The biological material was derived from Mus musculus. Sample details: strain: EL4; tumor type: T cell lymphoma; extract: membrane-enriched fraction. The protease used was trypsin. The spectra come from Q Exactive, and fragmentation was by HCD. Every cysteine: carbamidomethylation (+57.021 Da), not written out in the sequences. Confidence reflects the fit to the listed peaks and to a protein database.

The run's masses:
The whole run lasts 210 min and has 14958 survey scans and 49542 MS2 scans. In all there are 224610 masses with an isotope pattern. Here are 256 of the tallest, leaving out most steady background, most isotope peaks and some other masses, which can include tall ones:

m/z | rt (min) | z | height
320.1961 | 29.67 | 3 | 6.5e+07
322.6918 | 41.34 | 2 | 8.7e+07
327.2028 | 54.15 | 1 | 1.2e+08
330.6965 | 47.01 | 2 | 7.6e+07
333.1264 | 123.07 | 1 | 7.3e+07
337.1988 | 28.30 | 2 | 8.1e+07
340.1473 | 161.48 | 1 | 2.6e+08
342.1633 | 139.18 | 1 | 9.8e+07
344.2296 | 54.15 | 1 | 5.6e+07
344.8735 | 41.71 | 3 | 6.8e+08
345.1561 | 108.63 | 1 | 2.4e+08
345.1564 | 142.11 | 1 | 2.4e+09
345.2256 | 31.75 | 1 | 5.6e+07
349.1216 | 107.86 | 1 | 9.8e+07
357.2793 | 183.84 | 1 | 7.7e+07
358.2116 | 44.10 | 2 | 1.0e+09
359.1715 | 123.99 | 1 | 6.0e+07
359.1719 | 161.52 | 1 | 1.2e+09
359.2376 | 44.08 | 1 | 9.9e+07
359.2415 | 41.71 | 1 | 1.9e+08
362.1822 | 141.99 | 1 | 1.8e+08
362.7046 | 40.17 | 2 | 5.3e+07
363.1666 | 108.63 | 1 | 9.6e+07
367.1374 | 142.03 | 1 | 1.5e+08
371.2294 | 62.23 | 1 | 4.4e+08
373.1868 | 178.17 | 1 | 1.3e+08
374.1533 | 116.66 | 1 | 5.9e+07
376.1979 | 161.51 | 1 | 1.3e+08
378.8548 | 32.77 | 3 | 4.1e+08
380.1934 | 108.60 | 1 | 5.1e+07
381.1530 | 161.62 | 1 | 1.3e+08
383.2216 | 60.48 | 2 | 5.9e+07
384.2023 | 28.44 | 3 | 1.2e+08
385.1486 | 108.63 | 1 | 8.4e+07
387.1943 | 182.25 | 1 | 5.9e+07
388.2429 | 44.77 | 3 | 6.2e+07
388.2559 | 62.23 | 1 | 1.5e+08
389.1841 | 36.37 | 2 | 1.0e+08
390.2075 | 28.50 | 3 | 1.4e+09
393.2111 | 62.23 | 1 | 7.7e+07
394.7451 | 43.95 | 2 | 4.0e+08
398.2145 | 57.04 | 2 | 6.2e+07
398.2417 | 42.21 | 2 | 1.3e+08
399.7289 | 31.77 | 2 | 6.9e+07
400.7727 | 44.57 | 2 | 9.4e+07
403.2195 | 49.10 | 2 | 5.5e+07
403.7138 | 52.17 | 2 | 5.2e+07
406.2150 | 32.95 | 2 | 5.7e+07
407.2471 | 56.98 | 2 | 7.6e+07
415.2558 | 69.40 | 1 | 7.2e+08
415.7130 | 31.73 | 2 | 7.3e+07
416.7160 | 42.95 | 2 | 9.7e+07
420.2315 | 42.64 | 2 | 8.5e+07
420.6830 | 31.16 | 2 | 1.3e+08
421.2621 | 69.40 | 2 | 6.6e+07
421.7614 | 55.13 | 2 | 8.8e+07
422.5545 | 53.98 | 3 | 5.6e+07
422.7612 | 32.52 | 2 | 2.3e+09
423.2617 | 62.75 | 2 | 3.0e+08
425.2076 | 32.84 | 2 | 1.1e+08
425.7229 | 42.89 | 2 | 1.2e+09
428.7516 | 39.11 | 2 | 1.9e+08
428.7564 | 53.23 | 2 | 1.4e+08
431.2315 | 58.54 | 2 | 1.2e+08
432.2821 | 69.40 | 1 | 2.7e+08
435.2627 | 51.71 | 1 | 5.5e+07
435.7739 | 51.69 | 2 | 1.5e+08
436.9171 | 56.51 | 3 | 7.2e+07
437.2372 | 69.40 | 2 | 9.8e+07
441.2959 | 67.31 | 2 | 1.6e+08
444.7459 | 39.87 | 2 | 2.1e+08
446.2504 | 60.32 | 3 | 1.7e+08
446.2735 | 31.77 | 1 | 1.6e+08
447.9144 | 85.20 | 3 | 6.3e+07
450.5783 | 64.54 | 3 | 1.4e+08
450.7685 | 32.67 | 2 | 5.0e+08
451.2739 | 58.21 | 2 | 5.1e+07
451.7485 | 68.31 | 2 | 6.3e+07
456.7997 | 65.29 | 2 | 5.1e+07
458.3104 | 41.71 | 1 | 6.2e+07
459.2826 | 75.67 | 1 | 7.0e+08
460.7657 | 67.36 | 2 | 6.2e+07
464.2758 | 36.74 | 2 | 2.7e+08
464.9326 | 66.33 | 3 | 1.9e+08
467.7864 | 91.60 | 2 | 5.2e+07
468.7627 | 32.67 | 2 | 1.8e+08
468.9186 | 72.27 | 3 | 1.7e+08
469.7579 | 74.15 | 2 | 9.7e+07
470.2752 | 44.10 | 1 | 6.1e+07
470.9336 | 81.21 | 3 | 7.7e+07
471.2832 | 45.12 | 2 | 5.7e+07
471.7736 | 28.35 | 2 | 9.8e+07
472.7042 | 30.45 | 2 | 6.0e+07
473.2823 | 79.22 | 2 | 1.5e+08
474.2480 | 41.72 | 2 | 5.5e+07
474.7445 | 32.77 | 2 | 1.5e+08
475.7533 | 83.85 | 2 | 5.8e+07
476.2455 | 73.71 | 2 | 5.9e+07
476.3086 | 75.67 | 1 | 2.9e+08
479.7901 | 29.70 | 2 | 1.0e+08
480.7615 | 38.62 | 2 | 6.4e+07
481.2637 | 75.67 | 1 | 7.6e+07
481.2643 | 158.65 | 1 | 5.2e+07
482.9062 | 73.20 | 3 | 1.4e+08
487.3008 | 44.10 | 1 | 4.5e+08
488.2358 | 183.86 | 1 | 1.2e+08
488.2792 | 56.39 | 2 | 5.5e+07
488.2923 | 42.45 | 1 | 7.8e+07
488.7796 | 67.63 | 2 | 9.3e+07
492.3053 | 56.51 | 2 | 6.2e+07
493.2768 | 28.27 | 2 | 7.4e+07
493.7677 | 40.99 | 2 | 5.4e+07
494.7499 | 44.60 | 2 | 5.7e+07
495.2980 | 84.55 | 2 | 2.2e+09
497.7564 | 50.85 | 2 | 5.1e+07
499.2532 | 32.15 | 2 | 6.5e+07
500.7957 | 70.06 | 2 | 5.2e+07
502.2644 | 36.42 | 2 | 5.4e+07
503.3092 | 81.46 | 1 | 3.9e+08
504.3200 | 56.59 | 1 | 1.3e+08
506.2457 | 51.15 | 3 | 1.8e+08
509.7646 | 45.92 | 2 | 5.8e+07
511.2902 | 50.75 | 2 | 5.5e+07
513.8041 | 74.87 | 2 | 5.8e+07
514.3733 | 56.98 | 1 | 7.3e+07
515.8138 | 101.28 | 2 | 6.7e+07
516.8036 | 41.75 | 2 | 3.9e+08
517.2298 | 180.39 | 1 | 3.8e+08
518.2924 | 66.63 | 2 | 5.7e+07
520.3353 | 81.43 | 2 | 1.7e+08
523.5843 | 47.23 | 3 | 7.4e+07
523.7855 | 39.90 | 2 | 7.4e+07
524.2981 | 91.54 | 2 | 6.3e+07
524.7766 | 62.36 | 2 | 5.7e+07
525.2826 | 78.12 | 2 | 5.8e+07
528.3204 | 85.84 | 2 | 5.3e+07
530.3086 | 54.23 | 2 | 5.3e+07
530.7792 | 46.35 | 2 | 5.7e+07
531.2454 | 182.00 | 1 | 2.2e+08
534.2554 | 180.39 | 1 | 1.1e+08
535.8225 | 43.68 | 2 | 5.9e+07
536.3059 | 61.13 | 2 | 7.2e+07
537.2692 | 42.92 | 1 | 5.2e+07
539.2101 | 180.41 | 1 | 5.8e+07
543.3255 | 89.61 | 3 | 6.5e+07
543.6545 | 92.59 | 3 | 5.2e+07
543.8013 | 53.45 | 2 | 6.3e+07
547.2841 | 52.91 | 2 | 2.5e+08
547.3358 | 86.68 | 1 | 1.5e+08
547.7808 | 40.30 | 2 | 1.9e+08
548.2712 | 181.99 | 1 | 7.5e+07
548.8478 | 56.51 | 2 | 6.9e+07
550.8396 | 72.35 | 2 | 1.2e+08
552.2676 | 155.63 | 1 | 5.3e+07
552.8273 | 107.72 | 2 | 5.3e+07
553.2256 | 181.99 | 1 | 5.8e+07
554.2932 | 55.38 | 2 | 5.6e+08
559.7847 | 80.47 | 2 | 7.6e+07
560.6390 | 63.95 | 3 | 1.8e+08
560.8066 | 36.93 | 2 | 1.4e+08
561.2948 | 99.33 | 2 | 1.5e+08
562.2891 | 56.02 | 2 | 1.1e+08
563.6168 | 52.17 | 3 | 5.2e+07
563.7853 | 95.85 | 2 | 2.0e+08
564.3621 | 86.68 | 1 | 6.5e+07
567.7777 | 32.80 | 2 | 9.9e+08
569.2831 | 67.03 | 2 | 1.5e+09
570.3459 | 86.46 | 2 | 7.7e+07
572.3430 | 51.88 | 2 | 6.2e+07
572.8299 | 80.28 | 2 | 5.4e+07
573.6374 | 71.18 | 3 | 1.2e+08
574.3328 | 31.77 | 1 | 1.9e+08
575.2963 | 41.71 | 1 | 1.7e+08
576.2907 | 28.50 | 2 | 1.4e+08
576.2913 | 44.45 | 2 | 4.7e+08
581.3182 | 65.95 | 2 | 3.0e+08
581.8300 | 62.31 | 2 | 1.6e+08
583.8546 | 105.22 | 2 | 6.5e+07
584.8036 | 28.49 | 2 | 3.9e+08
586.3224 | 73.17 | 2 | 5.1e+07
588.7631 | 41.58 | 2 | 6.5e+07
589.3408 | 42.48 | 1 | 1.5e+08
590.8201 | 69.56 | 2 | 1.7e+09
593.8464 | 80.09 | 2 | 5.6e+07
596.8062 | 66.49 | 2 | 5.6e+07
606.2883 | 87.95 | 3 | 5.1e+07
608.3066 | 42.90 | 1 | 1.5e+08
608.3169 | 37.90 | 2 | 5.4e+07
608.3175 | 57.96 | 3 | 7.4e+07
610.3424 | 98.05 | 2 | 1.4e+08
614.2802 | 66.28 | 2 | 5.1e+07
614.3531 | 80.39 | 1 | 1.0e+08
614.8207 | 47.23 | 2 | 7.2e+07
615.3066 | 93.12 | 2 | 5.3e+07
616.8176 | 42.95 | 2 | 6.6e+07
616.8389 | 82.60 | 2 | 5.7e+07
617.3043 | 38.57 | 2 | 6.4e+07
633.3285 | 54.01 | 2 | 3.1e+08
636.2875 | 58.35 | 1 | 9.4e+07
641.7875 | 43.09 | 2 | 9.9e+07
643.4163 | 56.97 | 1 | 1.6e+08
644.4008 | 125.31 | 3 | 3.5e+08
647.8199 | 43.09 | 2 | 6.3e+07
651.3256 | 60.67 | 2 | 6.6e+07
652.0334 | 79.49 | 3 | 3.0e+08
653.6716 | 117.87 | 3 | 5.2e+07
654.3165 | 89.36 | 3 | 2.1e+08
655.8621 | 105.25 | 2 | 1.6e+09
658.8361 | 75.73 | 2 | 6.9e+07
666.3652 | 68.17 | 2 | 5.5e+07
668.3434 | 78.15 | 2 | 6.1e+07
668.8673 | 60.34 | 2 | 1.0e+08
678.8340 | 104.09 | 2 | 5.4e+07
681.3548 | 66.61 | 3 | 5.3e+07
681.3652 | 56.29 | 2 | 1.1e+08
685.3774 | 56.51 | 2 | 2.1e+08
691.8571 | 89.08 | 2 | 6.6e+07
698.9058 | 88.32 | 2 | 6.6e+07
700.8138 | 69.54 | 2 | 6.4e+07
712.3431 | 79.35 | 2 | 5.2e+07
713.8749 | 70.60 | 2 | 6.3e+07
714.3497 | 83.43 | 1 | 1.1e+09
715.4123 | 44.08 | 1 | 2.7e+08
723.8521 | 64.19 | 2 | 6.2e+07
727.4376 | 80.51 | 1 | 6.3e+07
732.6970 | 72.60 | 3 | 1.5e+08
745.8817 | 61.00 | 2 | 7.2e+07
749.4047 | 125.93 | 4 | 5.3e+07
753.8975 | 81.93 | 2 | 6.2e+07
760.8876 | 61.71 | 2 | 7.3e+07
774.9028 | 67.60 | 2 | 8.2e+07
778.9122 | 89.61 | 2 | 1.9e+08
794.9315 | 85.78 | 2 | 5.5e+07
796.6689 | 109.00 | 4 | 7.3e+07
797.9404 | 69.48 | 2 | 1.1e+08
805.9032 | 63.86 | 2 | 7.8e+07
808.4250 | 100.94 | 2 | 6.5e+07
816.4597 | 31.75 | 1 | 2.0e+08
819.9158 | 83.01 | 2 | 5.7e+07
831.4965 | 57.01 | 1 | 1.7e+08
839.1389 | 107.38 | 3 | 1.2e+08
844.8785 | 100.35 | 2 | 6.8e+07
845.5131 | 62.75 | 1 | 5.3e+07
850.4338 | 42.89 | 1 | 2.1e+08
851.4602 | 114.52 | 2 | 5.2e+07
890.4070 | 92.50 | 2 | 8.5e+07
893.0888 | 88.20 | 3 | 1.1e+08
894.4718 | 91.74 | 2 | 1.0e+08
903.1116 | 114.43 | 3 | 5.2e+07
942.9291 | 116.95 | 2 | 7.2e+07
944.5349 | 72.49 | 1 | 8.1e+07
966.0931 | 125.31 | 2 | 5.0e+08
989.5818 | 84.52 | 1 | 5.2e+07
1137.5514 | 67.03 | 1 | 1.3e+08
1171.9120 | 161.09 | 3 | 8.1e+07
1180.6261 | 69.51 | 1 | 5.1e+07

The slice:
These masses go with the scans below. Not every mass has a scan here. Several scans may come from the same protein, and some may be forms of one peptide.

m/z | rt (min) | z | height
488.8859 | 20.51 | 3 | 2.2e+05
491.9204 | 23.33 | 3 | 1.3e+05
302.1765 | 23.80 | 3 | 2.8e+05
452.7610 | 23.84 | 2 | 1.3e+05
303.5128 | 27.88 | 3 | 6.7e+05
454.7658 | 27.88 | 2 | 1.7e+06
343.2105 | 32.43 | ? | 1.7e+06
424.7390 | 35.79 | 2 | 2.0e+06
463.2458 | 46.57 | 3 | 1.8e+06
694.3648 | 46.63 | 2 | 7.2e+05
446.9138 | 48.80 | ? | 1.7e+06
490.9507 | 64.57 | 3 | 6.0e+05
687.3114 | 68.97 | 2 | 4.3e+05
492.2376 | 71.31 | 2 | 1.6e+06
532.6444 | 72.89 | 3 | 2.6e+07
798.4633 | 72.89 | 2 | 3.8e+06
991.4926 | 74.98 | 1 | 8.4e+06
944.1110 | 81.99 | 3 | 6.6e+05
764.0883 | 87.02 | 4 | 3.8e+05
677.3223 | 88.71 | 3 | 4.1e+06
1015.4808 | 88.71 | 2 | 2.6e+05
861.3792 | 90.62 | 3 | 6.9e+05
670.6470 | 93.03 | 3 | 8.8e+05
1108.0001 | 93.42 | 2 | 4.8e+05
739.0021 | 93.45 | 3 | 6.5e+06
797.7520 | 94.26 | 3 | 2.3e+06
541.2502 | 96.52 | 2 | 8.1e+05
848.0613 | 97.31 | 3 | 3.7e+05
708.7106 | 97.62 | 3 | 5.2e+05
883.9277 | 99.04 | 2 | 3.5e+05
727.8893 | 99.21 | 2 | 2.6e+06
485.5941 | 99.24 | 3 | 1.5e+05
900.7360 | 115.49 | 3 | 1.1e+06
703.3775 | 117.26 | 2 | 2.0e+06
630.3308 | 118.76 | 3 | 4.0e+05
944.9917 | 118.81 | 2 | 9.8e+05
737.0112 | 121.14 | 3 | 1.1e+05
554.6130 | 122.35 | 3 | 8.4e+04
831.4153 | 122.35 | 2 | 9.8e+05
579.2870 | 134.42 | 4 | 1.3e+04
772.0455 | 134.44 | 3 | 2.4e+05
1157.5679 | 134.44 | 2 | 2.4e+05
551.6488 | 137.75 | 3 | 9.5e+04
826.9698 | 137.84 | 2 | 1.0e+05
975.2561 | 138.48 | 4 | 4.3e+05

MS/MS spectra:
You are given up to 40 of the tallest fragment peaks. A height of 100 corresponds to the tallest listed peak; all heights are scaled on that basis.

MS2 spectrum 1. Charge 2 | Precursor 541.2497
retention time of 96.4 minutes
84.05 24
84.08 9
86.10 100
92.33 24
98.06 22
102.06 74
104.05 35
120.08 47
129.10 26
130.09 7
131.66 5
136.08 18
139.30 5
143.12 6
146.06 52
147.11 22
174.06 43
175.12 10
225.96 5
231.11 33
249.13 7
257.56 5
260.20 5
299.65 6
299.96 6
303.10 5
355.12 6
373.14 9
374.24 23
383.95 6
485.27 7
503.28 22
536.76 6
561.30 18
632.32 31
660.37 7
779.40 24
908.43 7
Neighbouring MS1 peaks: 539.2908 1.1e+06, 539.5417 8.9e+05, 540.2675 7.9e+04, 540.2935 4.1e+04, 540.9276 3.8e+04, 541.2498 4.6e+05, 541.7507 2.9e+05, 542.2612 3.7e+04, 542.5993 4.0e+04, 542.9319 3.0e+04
Plausible peptides: {"[+42.0106]-MEFEENLK": "99%"}
Source protein: ATP-dependent translocase ABCB1 (Abcb1b, P06795)
Identified fragments:
84.05: imm. E-H2O
84.08: imm. K-NH3
86.10: imm. L/I
102.06: imm. E
104.05: imm. M
120.08: imm. F
129.10: y1-H2O+
130.09: y1-NH3+
146.06: a1+
147.11: y1+
174.06: b1+
260.20: y2+
303.10: b2+
355.12: internal EEN-H2O
373.14: internal EEN
374.24: y3+
485.27: y4-H2O+
503.28: y4+
632.32: y5+
779.40: y6+
908.43: y7+

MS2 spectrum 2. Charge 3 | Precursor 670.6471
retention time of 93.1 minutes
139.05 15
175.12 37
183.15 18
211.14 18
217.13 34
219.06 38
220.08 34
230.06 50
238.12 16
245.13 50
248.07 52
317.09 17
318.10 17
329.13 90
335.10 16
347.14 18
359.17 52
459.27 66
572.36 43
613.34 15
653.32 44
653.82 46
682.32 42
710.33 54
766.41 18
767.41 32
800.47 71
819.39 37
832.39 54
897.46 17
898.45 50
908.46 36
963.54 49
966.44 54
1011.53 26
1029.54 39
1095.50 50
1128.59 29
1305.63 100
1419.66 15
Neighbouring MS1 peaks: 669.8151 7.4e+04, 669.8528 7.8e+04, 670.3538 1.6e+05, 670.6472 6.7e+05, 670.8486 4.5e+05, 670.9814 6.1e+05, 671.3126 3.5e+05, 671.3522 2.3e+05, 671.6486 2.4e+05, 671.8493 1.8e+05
Plausible peptides: {"CSVPFNPIEFHYENTR": "99%"}
Source protein: Nuclear RNA export factor 1 (Nxf1, Q99JX7)
Identified fragments:
175.12: y1+
183.15: internal PI-CO
211.14: internal PI
217.13: internal PF-CO
220.08: a2+
230.06: b2-H2O+
245.13: internal PF
248.07: b2+
329.13: b3-H2O+
347.14: b3+
359.17: internal PFN
653.32: y10++
653.82: y10++ M+1
682.32: y5+
710.33: y11++
832.39: y13++
966.44: y7+
1095.50: y8+
1305.63: y10+
1419.66: y11+

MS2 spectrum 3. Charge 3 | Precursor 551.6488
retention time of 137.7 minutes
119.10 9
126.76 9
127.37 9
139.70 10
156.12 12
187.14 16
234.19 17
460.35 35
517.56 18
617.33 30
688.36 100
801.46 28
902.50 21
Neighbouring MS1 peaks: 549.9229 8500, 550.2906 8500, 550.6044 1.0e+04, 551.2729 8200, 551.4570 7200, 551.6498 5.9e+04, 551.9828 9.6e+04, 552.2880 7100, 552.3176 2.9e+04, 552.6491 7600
Plausible peptides: {"LAGPELAVTLAEEALR": "90%"}
Source protein: tRNA (guanosine(18)-2'-O)-methyltransferase TARBP1 (Tarbp1, E9Q368)
Identified fragments:
617.33: y5+
688.36: y6+
801.46: y7+
902.50: y8+

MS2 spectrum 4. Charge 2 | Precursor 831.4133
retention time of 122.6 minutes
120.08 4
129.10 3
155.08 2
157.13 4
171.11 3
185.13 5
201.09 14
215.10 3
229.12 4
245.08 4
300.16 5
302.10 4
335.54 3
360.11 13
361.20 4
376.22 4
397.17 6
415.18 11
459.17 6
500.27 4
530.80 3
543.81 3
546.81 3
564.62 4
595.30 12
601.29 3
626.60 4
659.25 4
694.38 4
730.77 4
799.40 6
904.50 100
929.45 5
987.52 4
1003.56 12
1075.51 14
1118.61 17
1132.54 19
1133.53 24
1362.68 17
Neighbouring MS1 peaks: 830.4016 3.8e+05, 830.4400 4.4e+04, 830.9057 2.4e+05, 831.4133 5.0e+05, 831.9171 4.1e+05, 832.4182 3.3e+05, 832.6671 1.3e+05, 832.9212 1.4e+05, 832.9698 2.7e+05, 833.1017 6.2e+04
Plausible peptides: {"EAVDEDVPLVSFWR": "99%"}
Source protein: ATP-dependent translocase ABCB1 (Abcb1b, P06795)
Identified fragments:
120.08: imm. F
171.11: internal AV
201.09: b2+
215.10: internal VD
245.08: internal DE
300.16: b3+
360.11: internal DED
361.20: y2+
397.17: b4-H2O+
415.18: b4+
459.17: internal VDED
595.30: y4+
659.25: b6+
694.38: y5+
904.50: y7+
1003.56: y8+
1118.61: y9+
1362.68: y11+

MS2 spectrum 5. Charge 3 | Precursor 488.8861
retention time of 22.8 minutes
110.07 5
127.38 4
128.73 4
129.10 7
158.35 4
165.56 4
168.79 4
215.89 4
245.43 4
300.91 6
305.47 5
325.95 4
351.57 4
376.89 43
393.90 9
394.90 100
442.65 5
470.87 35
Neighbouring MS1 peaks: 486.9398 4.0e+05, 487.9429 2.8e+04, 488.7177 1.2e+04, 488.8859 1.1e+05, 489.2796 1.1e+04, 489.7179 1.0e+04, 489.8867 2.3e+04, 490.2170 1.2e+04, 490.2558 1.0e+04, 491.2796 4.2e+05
Plausible peptides: unidentified

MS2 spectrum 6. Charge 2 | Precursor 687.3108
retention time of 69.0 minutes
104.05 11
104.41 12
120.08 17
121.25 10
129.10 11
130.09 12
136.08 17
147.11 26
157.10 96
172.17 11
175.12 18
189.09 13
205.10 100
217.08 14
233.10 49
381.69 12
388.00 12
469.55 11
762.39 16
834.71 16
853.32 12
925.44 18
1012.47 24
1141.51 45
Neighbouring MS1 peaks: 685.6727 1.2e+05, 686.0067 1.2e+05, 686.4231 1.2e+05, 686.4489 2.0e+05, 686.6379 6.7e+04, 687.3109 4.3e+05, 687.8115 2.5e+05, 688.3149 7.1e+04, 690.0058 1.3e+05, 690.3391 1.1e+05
Plausible peptides: {"TMESYCQDVLK": "99%"}
Source protein: Guanine nucleotide-binding protein-like 3-like protein (Gnl3l, Q6PGG6)
Identified fragments:
104.05: imm. M
129.10: y1-H2O+
130.09: y1-NH3+
136.08: imm. Y
147.11: y1+
189.09: internal ES-CO
205.10: a2+
217.08: internal ES
233.10: b2+
381.69: y6++
762.39: y6+
925.44: y7+
1012.47: y8+
1141.51: y9+

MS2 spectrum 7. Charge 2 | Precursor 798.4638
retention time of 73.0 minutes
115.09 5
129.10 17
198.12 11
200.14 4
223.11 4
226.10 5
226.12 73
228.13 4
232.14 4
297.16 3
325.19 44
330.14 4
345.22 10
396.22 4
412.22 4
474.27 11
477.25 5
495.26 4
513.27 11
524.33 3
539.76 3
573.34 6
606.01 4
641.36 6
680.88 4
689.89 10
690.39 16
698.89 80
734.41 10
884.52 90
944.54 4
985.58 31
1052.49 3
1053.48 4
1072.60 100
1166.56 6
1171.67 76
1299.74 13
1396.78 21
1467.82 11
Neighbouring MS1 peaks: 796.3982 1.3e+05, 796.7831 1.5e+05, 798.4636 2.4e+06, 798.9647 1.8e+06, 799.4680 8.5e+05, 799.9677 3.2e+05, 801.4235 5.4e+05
Plausible peptides: {"KAPGVAAAVAEDAGLKK": "90%"}
Source protein: DCN1-like protein 5 (Dcun1d5, Q9CXV9)
Identified fragments:
129.10: y1-H2O+
200.14: b2+
226.12: internal APG
228.13: internal GVA
325.19: b8-NH3++
396.22: internal PGVAA
474.27: b11-H2O++
641.36: y14-H2O++
689.89: y15-H2O++
690.39: y15-NH3++
698.89: y15++
734.41: y16++
1072.60: y11+
1299.74: y14+
1396.78: y15+
1467.82: y16+

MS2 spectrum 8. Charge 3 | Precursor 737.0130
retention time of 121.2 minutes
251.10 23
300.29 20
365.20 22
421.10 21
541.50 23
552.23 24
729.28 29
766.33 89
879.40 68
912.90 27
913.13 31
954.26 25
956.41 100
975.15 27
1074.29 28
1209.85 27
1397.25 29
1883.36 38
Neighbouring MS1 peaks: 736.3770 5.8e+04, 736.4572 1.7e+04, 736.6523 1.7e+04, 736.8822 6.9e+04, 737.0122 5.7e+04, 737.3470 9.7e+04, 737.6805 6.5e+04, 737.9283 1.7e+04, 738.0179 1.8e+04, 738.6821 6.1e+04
Plausible peptides: {"NLHAFEEDFNLIVDNCMK": "90%"}
Source protein: Bromodomain-containing protein 1 (Brd1, G5E8P1)
Identified fragments:
365.20: b3+
552.23: y4+
766.33: y6+
879.40: y7+
956.41: b8+

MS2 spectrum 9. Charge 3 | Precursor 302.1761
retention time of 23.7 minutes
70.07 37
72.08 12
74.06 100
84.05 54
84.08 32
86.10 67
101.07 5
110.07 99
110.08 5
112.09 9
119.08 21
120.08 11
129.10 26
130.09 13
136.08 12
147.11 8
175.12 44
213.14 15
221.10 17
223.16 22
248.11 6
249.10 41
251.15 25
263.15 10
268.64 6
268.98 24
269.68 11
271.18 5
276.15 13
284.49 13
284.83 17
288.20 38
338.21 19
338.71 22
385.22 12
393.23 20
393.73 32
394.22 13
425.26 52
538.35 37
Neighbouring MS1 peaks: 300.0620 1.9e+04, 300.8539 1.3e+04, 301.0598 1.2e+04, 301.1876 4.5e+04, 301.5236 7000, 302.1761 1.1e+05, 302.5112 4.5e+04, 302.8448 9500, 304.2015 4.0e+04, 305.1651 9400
Plausible peptides: {"TQHLHLR": "99%"}
Source protein: Leukotriene A-4 hydrolase (Lta4h, P24527)
Identified fragments:
74.06: a1+
84.05: imm. Q-NH3
86.10: imm. L/I
101.07: imm. Q
110.07: imm. H
112.09: imm. R-NH3
175.12: y1+
213.14: y3++
223.16: internal HL-CO
251.15: internal HL
269.68: y4++
271.18: y2-NH3+
288.20: y2+
338.21: y5++
425.26: y3+
538.35: y4+

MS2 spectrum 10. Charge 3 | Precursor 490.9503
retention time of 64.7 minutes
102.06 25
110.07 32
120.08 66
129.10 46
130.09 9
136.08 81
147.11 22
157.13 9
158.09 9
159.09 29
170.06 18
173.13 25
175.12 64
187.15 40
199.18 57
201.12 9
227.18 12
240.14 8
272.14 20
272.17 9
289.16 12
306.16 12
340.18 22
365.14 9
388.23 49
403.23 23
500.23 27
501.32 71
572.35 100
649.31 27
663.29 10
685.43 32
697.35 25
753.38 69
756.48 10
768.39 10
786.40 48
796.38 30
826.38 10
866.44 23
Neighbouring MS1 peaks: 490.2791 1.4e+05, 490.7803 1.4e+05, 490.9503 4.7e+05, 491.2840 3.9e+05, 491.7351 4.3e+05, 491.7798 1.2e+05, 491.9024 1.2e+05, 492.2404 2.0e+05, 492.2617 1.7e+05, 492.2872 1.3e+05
Plausible peptides: {"KEPATTSALALVNR": "99%"}
Source protein: Aurora kinase B (Aurkb, O70126)
Identified fragments:
102.06: imm. E
158.09: y1-NH3+
175.12: y1+
240.14: b2-H2O+
272.14: y2-NH3+
289.16: y2+
388.23: y3+
501.32: y4+
572.35: y5+
685.43: y6+
697.35: b7-H2O+
756.48: y7+
768.39: b8-H2O+
786.40: b8+

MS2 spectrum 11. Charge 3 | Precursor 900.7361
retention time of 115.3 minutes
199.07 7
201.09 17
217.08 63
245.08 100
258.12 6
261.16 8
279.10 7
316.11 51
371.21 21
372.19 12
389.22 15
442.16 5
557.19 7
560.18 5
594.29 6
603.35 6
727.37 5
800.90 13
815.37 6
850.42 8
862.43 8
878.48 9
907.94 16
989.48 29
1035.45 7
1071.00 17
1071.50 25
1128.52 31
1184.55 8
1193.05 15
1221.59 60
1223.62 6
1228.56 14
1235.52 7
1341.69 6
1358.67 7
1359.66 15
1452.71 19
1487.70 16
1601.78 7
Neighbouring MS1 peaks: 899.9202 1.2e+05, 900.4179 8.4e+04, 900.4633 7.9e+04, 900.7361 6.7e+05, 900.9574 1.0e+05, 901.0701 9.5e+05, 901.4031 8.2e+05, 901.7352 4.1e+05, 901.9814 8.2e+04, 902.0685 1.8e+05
Plausible peptides: {"DEAEDYYDVIEHPMDFQTIQNK": "99%"}
Source protein: Tyrosine-protein kinase BAZ1B (Baz1b, Q9Z277)
Identified fragments:
201.09: internal EA
217.08: a2+
245.08: b2+
261.16: y2+
279.10: internal DY
316.11: b3+
371.21: y3-H2O+
372.19: y3-NH3+
389.22: y3+
557.19: internal DYYD
560.18: b5+
603.35: y5+
800.90: y13++
850.42: y14++
878.48: y7+
907.94: y15++
989.48: y16++
1071.00: y17++
1071.50: y17++ M+1
1128.52: y18++
1184.55: y19-NH3++
1193.05: y19++
1221.59: y10+
1228.56: y20++
1358.67: y11+
1487.70: y12+

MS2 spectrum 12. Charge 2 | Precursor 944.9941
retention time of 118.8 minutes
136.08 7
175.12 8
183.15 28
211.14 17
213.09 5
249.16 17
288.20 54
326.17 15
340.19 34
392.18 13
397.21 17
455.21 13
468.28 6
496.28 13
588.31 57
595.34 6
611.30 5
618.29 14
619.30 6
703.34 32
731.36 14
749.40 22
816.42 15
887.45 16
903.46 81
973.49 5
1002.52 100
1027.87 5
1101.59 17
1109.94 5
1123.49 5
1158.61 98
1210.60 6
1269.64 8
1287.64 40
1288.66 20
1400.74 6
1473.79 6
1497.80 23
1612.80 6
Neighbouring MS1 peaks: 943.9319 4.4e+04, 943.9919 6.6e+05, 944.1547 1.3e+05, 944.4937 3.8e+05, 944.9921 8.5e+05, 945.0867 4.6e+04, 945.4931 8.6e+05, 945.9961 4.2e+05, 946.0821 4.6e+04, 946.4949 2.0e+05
Plausible peptides: {"LYDPLEGVVSIDGQDIR": "99%"}
Source protein: ATP-dependent translocase ABCB1 (Abcb1b, P06795)
Identified fragments:
136.08: imm. Y
175.12: y1+
183.15: internal PL-CO
211.14: internal PL
213.09: internal DP
249.16: a2+
288.20: y2+
326.17: internal DPL
340.19: internal PLE
392.18: b3+
397.21: internal PLEG
455.21: internal DPLE
496.28: internal PLEGV
588.31: y5+
595.34: internal PLEGVV
703.34: y6+
731.36: b6+
749.40: y14++
816.42: y7+
887.45: b8+
903.46: y8+
1002.52: y9+
1101.59: y10+
1158.61: y11+
1269.64: y12-H2O+
1287.64: y12+
1400.74: y13+
1497.80: y14+

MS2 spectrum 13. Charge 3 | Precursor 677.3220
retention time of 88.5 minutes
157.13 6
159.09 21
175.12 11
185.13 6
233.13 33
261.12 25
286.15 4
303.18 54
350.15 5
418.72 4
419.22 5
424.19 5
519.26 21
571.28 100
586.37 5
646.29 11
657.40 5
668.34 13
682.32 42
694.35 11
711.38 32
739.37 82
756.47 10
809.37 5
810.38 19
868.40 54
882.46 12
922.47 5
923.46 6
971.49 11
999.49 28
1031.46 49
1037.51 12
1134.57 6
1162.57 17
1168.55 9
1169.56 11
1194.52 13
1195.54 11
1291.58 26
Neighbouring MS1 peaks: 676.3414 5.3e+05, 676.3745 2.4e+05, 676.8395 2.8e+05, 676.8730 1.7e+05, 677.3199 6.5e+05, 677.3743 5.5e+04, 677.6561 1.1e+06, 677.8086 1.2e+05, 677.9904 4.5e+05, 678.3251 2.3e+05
Plausible peptides: {"REGIDPAPYYWYTDQR": "99%"}
Source protein: Asparagine--tRNA ligase, cytoplasmic (Nars1, Q8BP47)
Identified fragments:
159.09: imm. W
175.12: y1+
233.13: internal PY-CO
261.12: internal PY
286.15: b2+
303.18: y2+
350.15: internal YW
418.72: b8++
424.19: internal PYY
519.26: y4+
571.28: b5+
646.29: y9++
668.34: b6+
682.32: y5+
711.38: a7+
739.37: b7+
868.40: y6+
971.49: a9+
999.49: b9+
1031.46: y7+
1162.57: b10+
1194.52: y8+
1291.58: y9+

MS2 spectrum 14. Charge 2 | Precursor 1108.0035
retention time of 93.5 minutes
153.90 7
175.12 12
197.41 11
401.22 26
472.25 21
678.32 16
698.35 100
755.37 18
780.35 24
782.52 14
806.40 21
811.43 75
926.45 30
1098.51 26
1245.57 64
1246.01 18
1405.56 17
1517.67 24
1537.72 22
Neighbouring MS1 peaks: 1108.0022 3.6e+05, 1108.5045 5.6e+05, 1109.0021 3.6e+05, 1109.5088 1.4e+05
Plausible peptides: {"KEDGTFYEFGDDIPEAPER": "99%"}
Source protein: Asparagine--tRNA ligase, cytoplasmic (Nars1, Q8BP47)
Identified fragments:
175.12: y1+
401.22: y3+
472.25: y4+
678.32: b6+
698.35: y6+
811.43: y7+
926.45: y8+
1098.51: y10+
1245.57: y11+

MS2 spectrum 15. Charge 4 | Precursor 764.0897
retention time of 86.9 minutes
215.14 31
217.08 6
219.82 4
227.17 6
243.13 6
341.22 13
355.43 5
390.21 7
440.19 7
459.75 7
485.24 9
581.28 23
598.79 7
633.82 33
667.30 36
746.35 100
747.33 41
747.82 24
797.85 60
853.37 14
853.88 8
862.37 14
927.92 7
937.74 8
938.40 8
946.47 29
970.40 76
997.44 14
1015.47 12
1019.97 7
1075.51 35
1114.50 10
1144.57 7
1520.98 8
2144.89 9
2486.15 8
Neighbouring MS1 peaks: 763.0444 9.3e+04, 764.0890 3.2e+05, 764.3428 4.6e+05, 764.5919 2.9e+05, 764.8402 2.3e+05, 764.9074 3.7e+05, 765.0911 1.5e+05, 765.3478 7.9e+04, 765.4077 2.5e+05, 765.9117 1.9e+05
Plausible peptides: {"ELFSSHQWVSEETCGDEDSLAREEGR": "90%"}
Source protein: Tyrosine-protein phosphatase non-receptor type 1 (Ptpn1, P35821)
Identified fragments:
215.14: a2+
217.08: internal SE
243.13: b2+
390.21: b3+
581.28: y10++
667.30: y12++
747.33: y13++
797.85: y14++
853.37: y15-H2O++
862.37: y15++
937.74: y24+++
938.40: b16-NH3++
970.40: y17++
997.44: b8-H2O+
1015.47: b8+

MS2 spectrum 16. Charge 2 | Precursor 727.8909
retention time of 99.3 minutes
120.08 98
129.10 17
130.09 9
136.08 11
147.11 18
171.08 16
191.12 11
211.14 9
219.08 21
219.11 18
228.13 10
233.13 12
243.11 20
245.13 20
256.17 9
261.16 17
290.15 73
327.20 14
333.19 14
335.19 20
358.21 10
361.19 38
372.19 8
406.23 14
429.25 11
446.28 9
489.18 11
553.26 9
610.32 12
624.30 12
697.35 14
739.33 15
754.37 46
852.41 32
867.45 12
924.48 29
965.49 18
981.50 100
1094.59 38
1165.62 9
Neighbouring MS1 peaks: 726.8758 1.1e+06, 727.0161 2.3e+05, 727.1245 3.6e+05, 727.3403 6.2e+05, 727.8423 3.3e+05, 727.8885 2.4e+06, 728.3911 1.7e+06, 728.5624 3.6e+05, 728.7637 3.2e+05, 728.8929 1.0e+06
Plausible peptides: {"AAFALGGLGSGFASTK": "99%"}
Source protein: Multifunctional protein CAD (Cad, B2RQC6)
Identified fragments:
120.08: imm. F
129.10: y1-H2O+
130.09: y1-NH3+
147.11: y1+
191.12: internal AF-CO
219.11: internal AF
228.13: internal LGG
290.15: b3+
333.19: a4+
335.19: y3+
361.19: b4+
406.23: y4+
610.32: y6+
697.35: y7+
754.37: y8+
867.45: y9+
924.48: y10+
981.50: y11+
1094.59: y12+
1165.62: y13+

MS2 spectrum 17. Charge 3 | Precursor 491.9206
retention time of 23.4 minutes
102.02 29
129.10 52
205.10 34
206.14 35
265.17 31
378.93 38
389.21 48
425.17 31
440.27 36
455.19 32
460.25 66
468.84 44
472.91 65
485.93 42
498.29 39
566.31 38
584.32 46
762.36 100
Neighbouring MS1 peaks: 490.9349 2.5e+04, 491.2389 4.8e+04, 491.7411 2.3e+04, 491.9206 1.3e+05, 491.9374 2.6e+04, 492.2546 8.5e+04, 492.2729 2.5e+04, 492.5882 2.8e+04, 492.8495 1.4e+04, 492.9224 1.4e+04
Plausible peptides: {"RPSVGSQSSQAGQGK": "90%"}
Source protein: Histone lysine demethylase PHF8 (Phf8, Q80TJ7)
Identified fragments:
129.10: y1-H2O+
389.21: y4+
440.27: b4+
460.25: y5+
566.31: b6-H2O+
584.32: b6+
762.36: y8+

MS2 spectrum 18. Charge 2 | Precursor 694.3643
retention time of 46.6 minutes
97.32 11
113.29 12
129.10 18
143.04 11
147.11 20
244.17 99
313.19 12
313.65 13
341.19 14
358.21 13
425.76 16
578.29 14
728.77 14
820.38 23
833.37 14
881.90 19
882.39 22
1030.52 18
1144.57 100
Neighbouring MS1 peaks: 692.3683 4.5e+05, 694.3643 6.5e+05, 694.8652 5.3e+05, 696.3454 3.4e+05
Plausible peptides: {"RDSSSLSSPLNPK": "90%"}
Source protein: Tyrosine-protein kinase BAZ1B (Baz1b, Q9Z277)
Identified fragments:
129.10: y1-H2O+
147.11: y1+
244.17: y2+
341.19: y3-NH3+
358.21: y3+
820.38: b8+
1030.52: b10+
1144.57: b11+

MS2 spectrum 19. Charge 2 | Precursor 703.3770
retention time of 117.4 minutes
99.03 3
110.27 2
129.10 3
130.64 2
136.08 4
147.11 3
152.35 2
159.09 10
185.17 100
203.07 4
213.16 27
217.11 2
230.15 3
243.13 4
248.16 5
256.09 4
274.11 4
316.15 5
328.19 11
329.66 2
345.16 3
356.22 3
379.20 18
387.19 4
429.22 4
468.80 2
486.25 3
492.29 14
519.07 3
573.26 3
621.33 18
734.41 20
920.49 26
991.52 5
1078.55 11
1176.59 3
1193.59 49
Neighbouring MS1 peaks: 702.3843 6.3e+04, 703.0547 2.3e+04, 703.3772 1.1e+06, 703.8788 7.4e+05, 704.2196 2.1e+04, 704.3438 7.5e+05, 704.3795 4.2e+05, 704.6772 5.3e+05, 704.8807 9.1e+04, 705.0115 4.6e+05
Plausible peptides: {"LVDSAWLEIMTK": "99%"}
Source protein: Tyrosine-protein kinase BAZ1B (Baz1b, Q9Z277)
Identified fragments:
129.10: y1-H2O+
147.11: y1+
159.09: imm. W
185.17: a2+
203.07: internal DS
213.16: b2+
230.15: y2-H2O+
243.13: internal LE
248.16: y2+
256.09: internal DSA-H2O
274.11: internal DSA
328.19: b3+
356.22: internal LEI
379.20: y3+
486.25: b5+
492.29: y4+
621.33: y5+
734.41: y6+
920.49: y7+
991.52: y8+
1078.55: y9+
1193.59: y10+

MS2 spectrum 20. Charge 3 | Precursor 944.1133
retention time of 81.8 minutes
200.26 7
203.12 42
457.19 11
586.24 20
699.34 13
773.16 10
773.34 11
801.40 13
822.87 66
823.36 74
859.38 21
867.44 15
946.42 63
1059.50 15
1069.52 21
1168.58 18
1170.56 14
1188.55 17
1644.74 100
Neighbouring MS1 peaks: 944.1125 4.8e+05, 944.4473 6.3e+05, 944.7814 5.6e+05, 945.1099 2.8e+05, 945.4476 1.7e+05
Plausible peptides: {"MVGGGLQSAQASVPTEEELSSTEEEHK": "60%"}
Source protein: Tyrosine-protein phosphatase non-receptor type 1 (Ptpn1, P35821), if the peptide is right
Identified fragments:
203.12: a2+
586.24: internal PTEEE
801.40: b9+
822.87: y14++
823.36: y14++ M+1
859.38: y7+
946.42: y8+
1059.50: y9+
1069.52: b12-H2O+
1168.58: b13-H2O+
1188.55: y10+
1644.74: y14+

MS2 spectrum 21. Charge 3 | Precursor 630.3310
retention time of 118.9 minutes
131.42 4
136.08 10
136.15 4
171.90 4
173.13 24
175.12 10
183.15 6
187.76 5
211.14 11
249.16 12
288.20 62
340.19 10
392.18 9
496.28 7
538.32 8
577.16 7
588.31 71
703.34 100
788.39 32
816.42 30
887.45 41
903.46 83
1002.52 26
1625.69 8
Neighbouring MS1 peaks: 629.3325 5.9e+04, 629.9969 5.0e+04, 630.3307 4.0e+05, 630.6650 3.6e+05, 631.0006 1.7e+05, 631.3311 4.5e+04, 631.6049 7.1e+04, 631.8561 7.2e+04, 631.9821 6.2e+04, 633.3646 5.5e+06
The same neutral mass as scan 12, in a different charge state and at about the same time. Shared peaks include scan 12's b8+, y1+, y2+, y5+, y6+, y7+, y8+ and y9+.
Plausible peptides: {"LYDPLEGVVSIDGQDIR": "99%"}
Source protein: ATP-dependent translocase ABCB1 (Abcb1b, P06795)
Identified fragments:
136.08: imm. Y
175.12: y1+
183.15: internal PL-CO
211.14: internal PL
249.16: a2+
288.20: y2+
340.19: internal PLE
392.18: b3+
496.28: internal PLEGV
588.31: y5+
703.34: y6+
788.39: b7+
816.42: y7+
887.45: b8+
903.46: y8+
1002.52: y9+

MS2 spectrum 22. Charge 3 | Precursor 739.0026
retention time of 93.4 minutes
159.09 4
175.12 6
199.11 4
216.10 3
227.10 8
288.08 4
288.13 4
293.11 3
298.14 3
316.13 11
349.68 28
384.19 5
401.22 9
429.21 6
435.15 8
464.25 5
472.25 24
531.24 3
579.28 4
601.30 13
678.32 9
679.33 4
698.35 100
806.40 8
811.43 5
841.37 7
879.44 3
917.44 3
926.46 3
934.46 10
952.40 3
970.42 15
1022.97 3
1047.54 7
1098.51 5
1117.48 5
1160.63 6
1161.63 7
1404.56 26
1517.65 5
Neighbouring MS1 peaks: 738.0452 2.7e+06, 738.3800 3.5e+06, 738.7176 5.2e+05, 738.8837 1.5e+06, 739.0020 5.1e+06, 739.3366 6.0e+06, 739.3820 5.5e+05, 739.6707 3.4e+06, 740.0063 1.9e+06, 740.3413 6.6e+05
The same neutral mass as scan 14, in a different charge state and at about the same time. Recurring here: scan 14's y1+, y3+, y4+, y6+, y7+, y8+ and y10+.
Plausible peptides: {"KEDGTFYEFGDDIPEAPER": "99%"}
Source protein: Asparagine--tRNA ligase, cytoplasmic (Nars1, Q8BP47)
Identified fragments:
175.12: y1+
199.11: internal PE-CO
227.10: internal PE
288.08: internal GDD
293.11: internal YE
298.14: internal PEA
349.68: y6++
384.19: y3-NH3+
401.22: y3+
435.15: internal FGDD
472.25: y4+
531.24: b5+
601.30: y5+
698.35: y6+
811.43: y7+
841.37: b7+
926.46: y8+
952.40: b8-H2O+
970.42: b8+
1098.51: y10+
1117.48: b9+
1404.56: b12+
1517.65: b13+

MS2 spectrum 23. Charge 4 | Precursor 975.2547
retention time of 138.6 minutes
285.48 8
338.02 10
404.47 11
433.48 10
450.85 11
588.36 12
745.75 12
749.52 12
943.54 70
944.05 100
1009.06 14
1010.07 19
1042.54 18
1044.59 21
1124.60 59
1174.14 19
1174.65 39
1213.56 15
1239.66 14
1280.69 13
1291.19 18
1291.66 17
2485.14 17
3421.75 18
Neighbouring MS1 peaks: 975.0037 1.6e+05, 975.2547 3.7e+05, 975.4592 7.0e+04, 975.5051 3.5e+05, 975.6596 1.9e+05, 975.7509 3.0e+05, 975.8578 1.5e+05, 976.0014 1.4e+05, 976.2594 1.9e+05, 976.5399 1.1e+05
Plausible peptides: {"EDFASGTAAALAGGVTMVCAMPNTRPPIIDAPALALAQK picked at isotope +1": "60%"}
Source protein: Multifunctional protein CAD (Cad, B2RQC6), if the peptide is right
Identified fragments:
943.54: y18++
1009.06: y19++
1044.59: y20++
1124.60: y21++
1174.14: y22++
1174.65: y22++ M+1
1239.66: y23++

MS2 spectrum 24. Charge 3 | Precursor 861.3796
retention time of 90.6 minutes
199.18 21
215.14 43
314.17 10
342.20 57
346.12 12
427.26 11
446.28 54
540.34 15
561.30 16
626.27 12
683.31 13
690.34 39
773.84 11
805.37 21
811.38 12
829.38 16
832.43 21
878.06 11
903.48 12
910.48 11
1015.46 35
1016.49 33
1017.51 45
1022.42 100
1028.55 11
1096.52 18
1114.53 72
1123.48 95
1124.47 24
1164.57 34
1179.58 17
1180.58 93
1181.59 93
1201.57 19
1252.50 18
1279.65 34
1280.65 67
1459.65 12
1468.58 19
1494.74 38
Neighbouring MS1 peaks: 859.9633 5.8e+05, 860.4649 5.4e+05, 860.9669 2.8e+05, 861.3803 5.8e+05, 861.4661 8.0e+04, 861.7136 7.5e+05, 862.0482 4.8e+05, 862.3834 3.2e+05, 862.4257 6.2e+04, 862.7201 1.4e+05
Plausible peptides: {"ELFSSHQWVSEETCGDEDSLAR": "99%"}
Source protein: Tyrosine-protein phosphatase non-receptor type 1 (Ptpn1, P35821)
Identified fragments:
215.14: a2+
346.12: internal SEE
446.28: y4+
561.30: y5+
683.31: b6-H2O+
690.34: y6+
805.37: y7+
811.38: b7-H2O+
829.38: b7+
1015.46: b8+
1022.42: y9+
1096.52: b9-H2O+
1114.53: b9+
1123.48: y10+
1201.57: b10+
1252.50: y11+
1459.65: b12+
1468.58: y13+

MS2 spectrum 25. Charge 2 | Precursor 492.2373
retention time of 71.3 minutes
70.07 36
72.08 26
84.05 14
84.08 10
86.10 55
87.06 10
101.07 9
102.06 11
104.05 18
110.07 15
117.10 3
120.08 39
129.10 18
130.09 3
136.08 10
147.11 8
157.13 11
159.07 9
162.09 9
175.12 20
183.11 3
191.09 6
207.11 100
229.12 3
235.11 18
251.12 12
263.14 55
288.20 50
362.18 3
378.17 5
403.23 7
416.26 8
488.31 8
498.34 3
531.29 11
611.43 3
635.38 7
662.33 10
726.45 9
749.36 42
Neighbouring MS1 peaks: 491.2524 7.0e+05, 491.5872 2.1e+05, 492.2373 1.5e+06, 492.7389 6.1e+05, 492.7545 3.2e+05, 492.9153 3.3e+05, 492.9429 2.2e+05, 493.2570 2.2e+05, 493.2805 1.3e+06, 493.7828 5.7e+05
Plausible peptides: {"SFSMQDLR": "99%"}
Source protein: Receptor expression-enhancing protein 4 (Reep4, Q8K072)
Identified fragments:
84.05: imm. Q-NH3
86.10: imm. L/I
101.07: imm. Q
104.05: imm. M
120.08: imm. F
175.12: y1+
207.11: a2+
229.12: internal DL
235.11: b2+
288.20: y2+
403.23: y3+
531.29: y4+
662.33: y5+
749.36: y6+

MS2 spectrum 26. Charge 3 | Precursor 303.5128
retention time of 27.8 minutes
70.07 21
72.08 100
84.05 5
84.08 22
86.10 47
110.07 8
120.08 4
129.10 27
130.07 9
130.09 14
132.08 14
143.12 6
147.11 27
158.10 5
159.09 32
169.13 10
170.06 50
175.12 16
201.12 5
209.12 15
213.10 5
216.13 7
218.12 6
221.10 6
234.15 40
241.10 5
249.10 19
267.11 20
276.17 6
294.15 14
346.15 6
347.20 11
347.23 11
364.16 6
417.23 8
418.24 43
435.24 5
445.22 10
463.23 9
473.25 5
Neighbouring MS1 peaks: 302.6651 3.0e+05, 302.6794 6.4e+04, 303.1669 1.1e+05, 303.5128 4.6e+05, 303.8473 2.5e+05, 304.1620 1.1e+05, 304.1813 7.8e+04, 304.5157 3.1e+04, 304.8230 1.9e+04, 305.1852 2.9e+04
Plausible peptides: {"EHPVVISK": "99%"}
Source protein: Multifunctional protein CAD (Cad, B2RQC6)
Identified fragments:
70.07: imm. P
72.08: imm. V
84.05: imm. E-H2O
84.08: imm. K-NH3
86.10: imm. L/I
110.07: imm. H
129.10: y1-H2O+
130.09: y1-NH3+
147.11: y1+
201.12: internal IS
216.13: y2-H2O+
234.15: y2+
249.10: b2-H2O+
267.11: b2+
346.15: b3-H2O+
347.23: y3+
364.16: b3+
435.24: a4+
445.22: b4-H2O+
463.23: b4+

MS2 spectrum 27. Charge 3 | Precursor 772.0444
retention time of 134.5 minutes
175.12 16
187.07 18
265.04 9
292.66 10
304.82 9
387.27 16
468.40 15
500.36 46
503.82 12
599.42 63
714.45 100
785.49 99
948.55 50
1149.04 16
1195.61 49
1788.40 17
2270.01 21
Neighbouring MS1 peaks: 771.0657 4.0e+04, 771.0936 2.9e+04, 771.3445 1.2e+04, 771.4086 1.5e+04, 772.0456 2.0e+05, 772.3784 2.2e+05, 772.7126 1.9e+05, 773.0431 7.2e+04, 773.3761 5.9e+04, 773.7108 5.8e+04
Plausible peptides: {"GESLADSVQTMSCYADVIVLR": "90%"}
Source protein: Multifunctional protein CAD (Cad, B2RQC6)
Identified fragments:
175.12: y1+
187.07: b2+
387.27: y3+
500.36: y4+
599.42: y5+
714.45: y6+
785.49: y7+
948.55: y8+
1195.61: y10+

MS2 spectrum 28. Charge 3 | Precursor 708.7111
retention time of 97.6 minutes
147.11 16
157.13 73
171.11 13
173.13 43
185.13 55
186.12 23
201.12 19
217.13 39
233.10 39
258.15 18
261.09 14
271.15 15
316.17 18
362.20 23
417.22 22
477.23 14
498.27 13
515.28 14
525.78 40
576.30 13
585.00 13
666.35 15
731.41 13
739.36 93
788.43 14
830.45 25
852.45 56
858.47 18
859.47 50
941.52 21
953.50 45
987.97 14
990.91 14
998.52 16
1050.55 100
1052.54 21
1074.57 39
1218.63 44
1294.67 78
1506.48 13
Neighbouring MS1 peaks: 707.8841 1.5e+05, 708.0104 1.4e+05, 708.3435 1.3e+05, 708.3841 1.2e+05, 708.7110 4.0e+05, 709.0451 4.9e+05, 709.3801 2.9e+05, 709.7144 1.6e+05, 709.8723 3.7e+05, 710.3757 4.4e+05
Plausible peptides: {"ALMTVGKEPFPTIYVDSQK": "99%"}
Source protein: Asparagine--tRNA ligase, cytoplasmic (Nars1, Q8BP47)
Identified fragments:
147.11: y1+
157.13: a2+
173.13: internal TV-CO
185.13: b2+
186.12: internal GK
201.12: internal TV
233.10: internal MT
258.15: y2-NH3+
316.17: b3+
362.20: y3+
417.22: b4+
477.23: y4+
525.78: y9++
576.30: y5+
739.36: y6+
830.45: b8+
852.45: y7+
953.50: y8+
1050.55: y9+
1074.57: b10+
1294.67: y11+

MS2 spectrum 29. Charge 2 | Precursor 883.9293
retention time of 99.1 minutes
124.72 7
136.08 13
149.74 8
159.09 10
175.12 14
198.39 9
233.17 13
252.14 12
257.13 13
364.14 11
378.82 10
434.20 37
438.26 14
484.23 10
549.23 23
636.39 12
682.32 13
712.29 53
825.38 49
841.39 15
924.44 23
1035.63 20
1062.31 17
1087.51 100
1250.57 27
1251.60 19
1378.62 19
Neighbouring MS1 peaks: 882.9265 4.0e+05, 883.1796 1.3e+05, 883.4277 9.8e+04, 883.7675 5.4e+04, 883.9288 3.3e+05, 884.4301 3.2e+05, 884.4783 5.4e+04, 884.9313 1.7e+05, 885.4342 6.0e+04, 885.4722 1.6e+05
Plausible peptides: {"FLQQYYVIYDSGDR": "99%"}
Source protein: Nuclear RNA export factor 1 (Nxf1, Q99JX7)
Identified fragments:
136.08: imm. Y
175.12: y1+
233.17: a2+
257.13: internal QQ
434.20: y4+
549.23: y5+
712.29: y6+
825.38: y7+
924.44: y8+
1087.51: y9+
1250.57: y10+
1378.62: y11+

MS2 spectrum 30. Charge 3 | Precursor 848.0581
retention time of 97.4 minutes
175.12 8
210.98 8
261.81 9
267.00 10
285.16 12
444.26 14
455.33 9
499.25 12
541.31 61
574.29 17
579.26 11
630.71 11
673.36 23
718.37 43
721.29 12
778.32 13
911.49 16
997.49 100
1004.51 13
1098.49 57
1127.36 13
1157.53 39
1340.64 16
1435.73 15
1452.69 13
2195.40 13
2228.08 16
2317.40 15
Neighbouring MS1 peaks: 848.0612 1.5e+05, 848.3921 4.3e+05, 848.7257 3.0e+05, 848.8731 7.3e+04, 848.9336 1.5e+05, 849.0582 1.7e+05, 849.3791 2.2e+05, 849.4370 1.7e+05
Plausible peptides: {"PALYEVPDGEWQCPACQPPTAR": "90%"}
Source protein: Tyrosine-protein kinase BAZ1B (Baz1b, Q9Z277)
Identified fragments:
175.12: y1+
444.26: y4+
499.25: y9++
541.31: y5+
574.29: b5+
579.26: y10++
673.36: b6+
997.49: y9+
1157.53: y10+

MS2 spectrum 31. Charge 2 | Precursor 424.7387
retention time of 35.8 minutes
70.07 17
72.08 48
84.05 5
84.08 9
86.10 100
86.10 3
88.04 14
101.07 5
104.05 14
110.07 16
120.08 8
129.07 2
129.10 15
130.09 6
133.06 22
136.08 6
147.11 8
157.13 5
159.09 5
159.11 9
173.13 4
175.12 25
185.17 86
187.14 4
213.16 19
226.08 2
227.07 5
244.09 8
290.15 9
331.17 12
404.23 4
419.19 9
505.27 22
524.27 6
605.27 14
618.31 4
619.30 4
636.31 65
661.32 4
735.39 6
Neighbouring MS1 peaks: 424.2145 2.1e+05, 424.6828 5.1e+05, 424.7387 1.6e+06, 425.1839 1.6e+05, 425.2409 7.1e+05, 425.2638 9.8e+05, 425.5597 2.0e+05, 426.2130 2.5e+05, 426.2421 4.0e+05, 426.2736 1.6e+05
Plausible peptides: {"LVMTQTR": "99%"}
Source protein: ATP-dependent translocase ABCB1 (Abcb1b, P06795)
Identified fragments:
72.08: imm. V
84.05: imm. Q-NH3
86.10: imm. L/I
101.07: imm. Q
104.05: imm. M
175.12: y1+
185.17: a2+
213.16: b2+
331.17: internal TQT
404.23: y3+
505.27: y4+
618.31: y5-H2O+
636.31: y5+
735.39: y6+

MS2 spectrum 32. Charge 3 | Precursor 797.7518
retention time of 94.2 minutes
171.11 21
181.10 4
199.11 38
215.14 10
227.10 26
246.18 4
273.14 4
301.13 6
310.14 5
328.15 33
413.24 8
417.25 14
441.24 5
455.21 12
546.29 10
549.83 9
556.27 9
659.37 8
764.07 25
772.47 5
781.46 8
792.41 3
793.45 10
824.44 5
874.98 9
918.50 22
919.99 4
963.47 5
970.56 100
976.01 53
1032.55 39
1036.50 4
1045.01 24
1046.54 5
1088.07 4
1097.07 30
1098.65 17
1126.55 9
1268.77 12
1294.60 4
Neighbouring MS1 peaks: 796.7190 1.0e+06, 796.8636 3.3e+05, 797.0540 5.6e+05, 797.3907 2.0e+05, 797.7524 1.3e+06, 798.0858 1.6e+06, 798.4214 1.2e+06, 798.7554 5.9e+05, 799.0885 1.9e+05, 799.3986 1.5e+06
Plausible peptides: {"TPEIDSYSTEGLKPTLLEGNVK": "99%"}
Source protein: ATP-dependent translocase ABCB1 (Abcb1b, P06795)
Identified fragments:
171.11: a2+
181.10: b2-H2O+
199.11: b2+
215.14: internal TL
227.10: internal PE
246.18: y2+
310.14: b3-H2O+
328.15: b3+
413.24: a4+
417.25: y4+
441.24: b4+
455.21: internal PEID
546.29: y5+
549.83: y10++
556.27: b5+
659.37: y6+
764.07: y21+++
772.47: y7+
793.45: y15++
874.98: y16++
918.50: y17++
970.56: y9+
976.01: y18++
1032.55: y19++
1088.07: y20-H2O++
1097.07: y20++
1098.65: y10+
1268.77: y12+

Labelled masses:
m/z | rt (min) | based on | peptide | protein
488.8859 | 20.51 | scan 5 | unknown | -
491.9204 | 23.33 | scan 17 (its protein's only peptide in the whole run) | RPSVGSQSSQAGQGK | Phf8 (rests on one peptide)
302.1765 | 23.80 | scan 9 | TQHLHLR | Lta4h
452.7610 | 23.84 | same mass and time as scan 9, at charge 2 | TQHLHLR | Lta4h
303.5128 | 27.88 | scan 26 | EHPVVISK | Cad
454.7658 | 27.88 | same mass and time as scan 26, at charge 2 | EHPVVISK | Cad
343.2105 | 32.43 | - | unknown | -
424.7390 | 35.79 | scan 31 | LVMTQTR | Abcb1b
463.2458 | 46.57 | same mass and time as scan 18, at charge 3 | RDSSSLSSPLNPK | Baz1b
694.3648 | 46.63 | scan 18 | RDSSSLSSPLNPK | Baz1b
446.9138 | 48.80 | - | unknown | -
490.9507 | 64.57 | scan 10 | KEPATTSALALVNR | Aurkb
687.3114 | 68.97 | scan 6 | TMESYCQDVLK | Gnl3l
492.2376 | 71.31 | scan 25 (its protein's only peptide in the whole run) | SFSMQDLR | Reep4 (rests on one peptide)
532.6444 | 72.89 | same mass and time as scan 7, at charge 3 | KAPGVAAAVAEDAGLKK | Dcun1d5
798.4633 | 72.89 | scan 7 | KAPGVAAAVAEDAGLKK | Dcun1d5
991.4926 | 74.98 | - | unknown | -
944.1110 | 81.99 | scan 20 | MVGGGLQSAQASVPTEEELSSTEEEHK (uncertain) | Ptpn1, if the peptide is right
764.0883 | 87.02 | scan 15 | ELFSSHQWVSEETCGDEDSLAREEGR | Ptpn1
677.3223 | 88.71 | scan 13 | REGIDPAPYYWYTDQR | Nars1
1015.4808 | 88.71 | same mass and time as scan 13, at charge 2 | REGIDPAPYYWYTDQR | Nars1
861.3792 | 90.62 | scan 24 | ELFSSHQWVSEETCGDEDSLAR | Ptpn1
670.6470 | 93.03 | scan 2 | CSVPFNPIEFHYENTR | Nxf1
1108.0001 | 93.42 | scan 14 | KEDGTFYEFGDDIPEAPER | Nars1
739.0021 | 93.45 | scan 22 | KEDGTFYEFGDDIPEAPER | Nars1
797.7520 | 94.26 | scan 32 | TPEIDSYSTEGLKPTLLEGNVK | Abcb1b
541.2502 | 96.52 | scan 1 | [+42.0106]-MEFEENLK | Abcb1b
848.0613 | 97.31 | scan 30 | PALYEVPDGEWQCPACQPPTAR | Baz1b
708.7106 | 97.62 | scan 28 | ALMTVGKEPFPTIYVDSQK | Nars1
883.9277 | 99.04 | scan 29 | FLQQYYVIYDSGDR | Nxf1
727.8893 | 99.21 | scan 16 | AAFALGGLGSGFASTK | Cad
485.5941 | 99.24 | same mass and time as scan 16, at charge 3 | AAFALGGLGSGFASTK | Cad
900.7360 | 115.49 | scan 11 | DEAEDYYDVIEHPMDFQTIQNK | Baz1b
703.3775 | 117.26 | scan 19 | LVDSAWLEIMTK | Baz1b
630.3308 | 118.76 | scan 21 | LYDPLEGVVSIDGQDIR | Abcb1b
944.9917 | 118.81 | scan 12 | LYDPLEGVVSIDGQDIR | Abcb1b
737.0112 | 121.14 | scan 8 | NLHAFEEDFNLIVDNCMK | Brd1
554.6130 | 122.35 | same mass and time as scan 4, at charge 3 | EAVDEDVPLVSFWR | Abcb1b
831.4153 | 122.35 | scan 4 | EAVDEDVPLVSFWR | Abcb1b
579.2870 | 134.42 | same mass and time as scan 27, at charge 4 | GESLADSVQTMSCYADVIVLR | Cad
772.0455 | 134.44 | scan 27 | GESLADSVQTMSCYADVIVLR | Cad
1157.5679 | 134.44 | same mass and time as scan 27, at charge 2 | GESLADSVQTMSCYADVIVLR | Cad
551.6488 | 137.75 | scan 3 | LAGPELAVTLAEEALR | Tarbp1
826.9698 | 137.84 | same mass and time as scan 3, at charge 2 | LAGPELAVTLAEEALR | Tarbp1
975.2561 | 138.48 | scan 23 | EDFASGTAAALAGGVTMVCAMPNTRPPIIDAPALALAQK picked at isotope +1 (uncertain) | Cad, if the peptide is right

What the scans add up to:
- Scans 1, 4, 12, 21, 31 and 32: 5 peptides of ATP-dependent translocase ABCB1 (Abcb1b, P06795). These scans cover residues 1-8, 442-458, 624-630, 684-697 and 1013-1034 of its 1276 residues.
- Scans 2 and 29: 2 peptides of Nuclear RNA export factor 1 (Nxf1, Q99JX7). These scans cover residues 142-157 and 389-402 of its 618 residues.
- Scans 11, 18, 19 and 30: 4 peptides of Tyrosine-protein kinase BAZ1B (Baz1b, Q9Z277). These scans cover residues 102-113, 323-335, 1216-1237 and 1367-1388 of its 1479 residues.
- Scans 13, 14, 22 and 28: 3 peptides of Asparagine--tRNA ligase, cytoplasmic (Nars1, Q8BP47). These scans cover residues 43-61, 418-436 and 502-517 of its 559 residues.
- Scans 15 and 24: 2 peptides of Tyrosine-protein phosphatase non-receptor type 1 (Ptpn1, P35821). These scans cover residues 326-351 of its 432 residues. Scan 20 may belong here too.
- Scans 16, 26 and 27: 3 peptides of Multifunctional protein CAD (Cad, B2RQC6). These scans cover residues 556-571, 1120-1127 and 2004-2024 of its 2225 residues. Scan 23 may belong here too.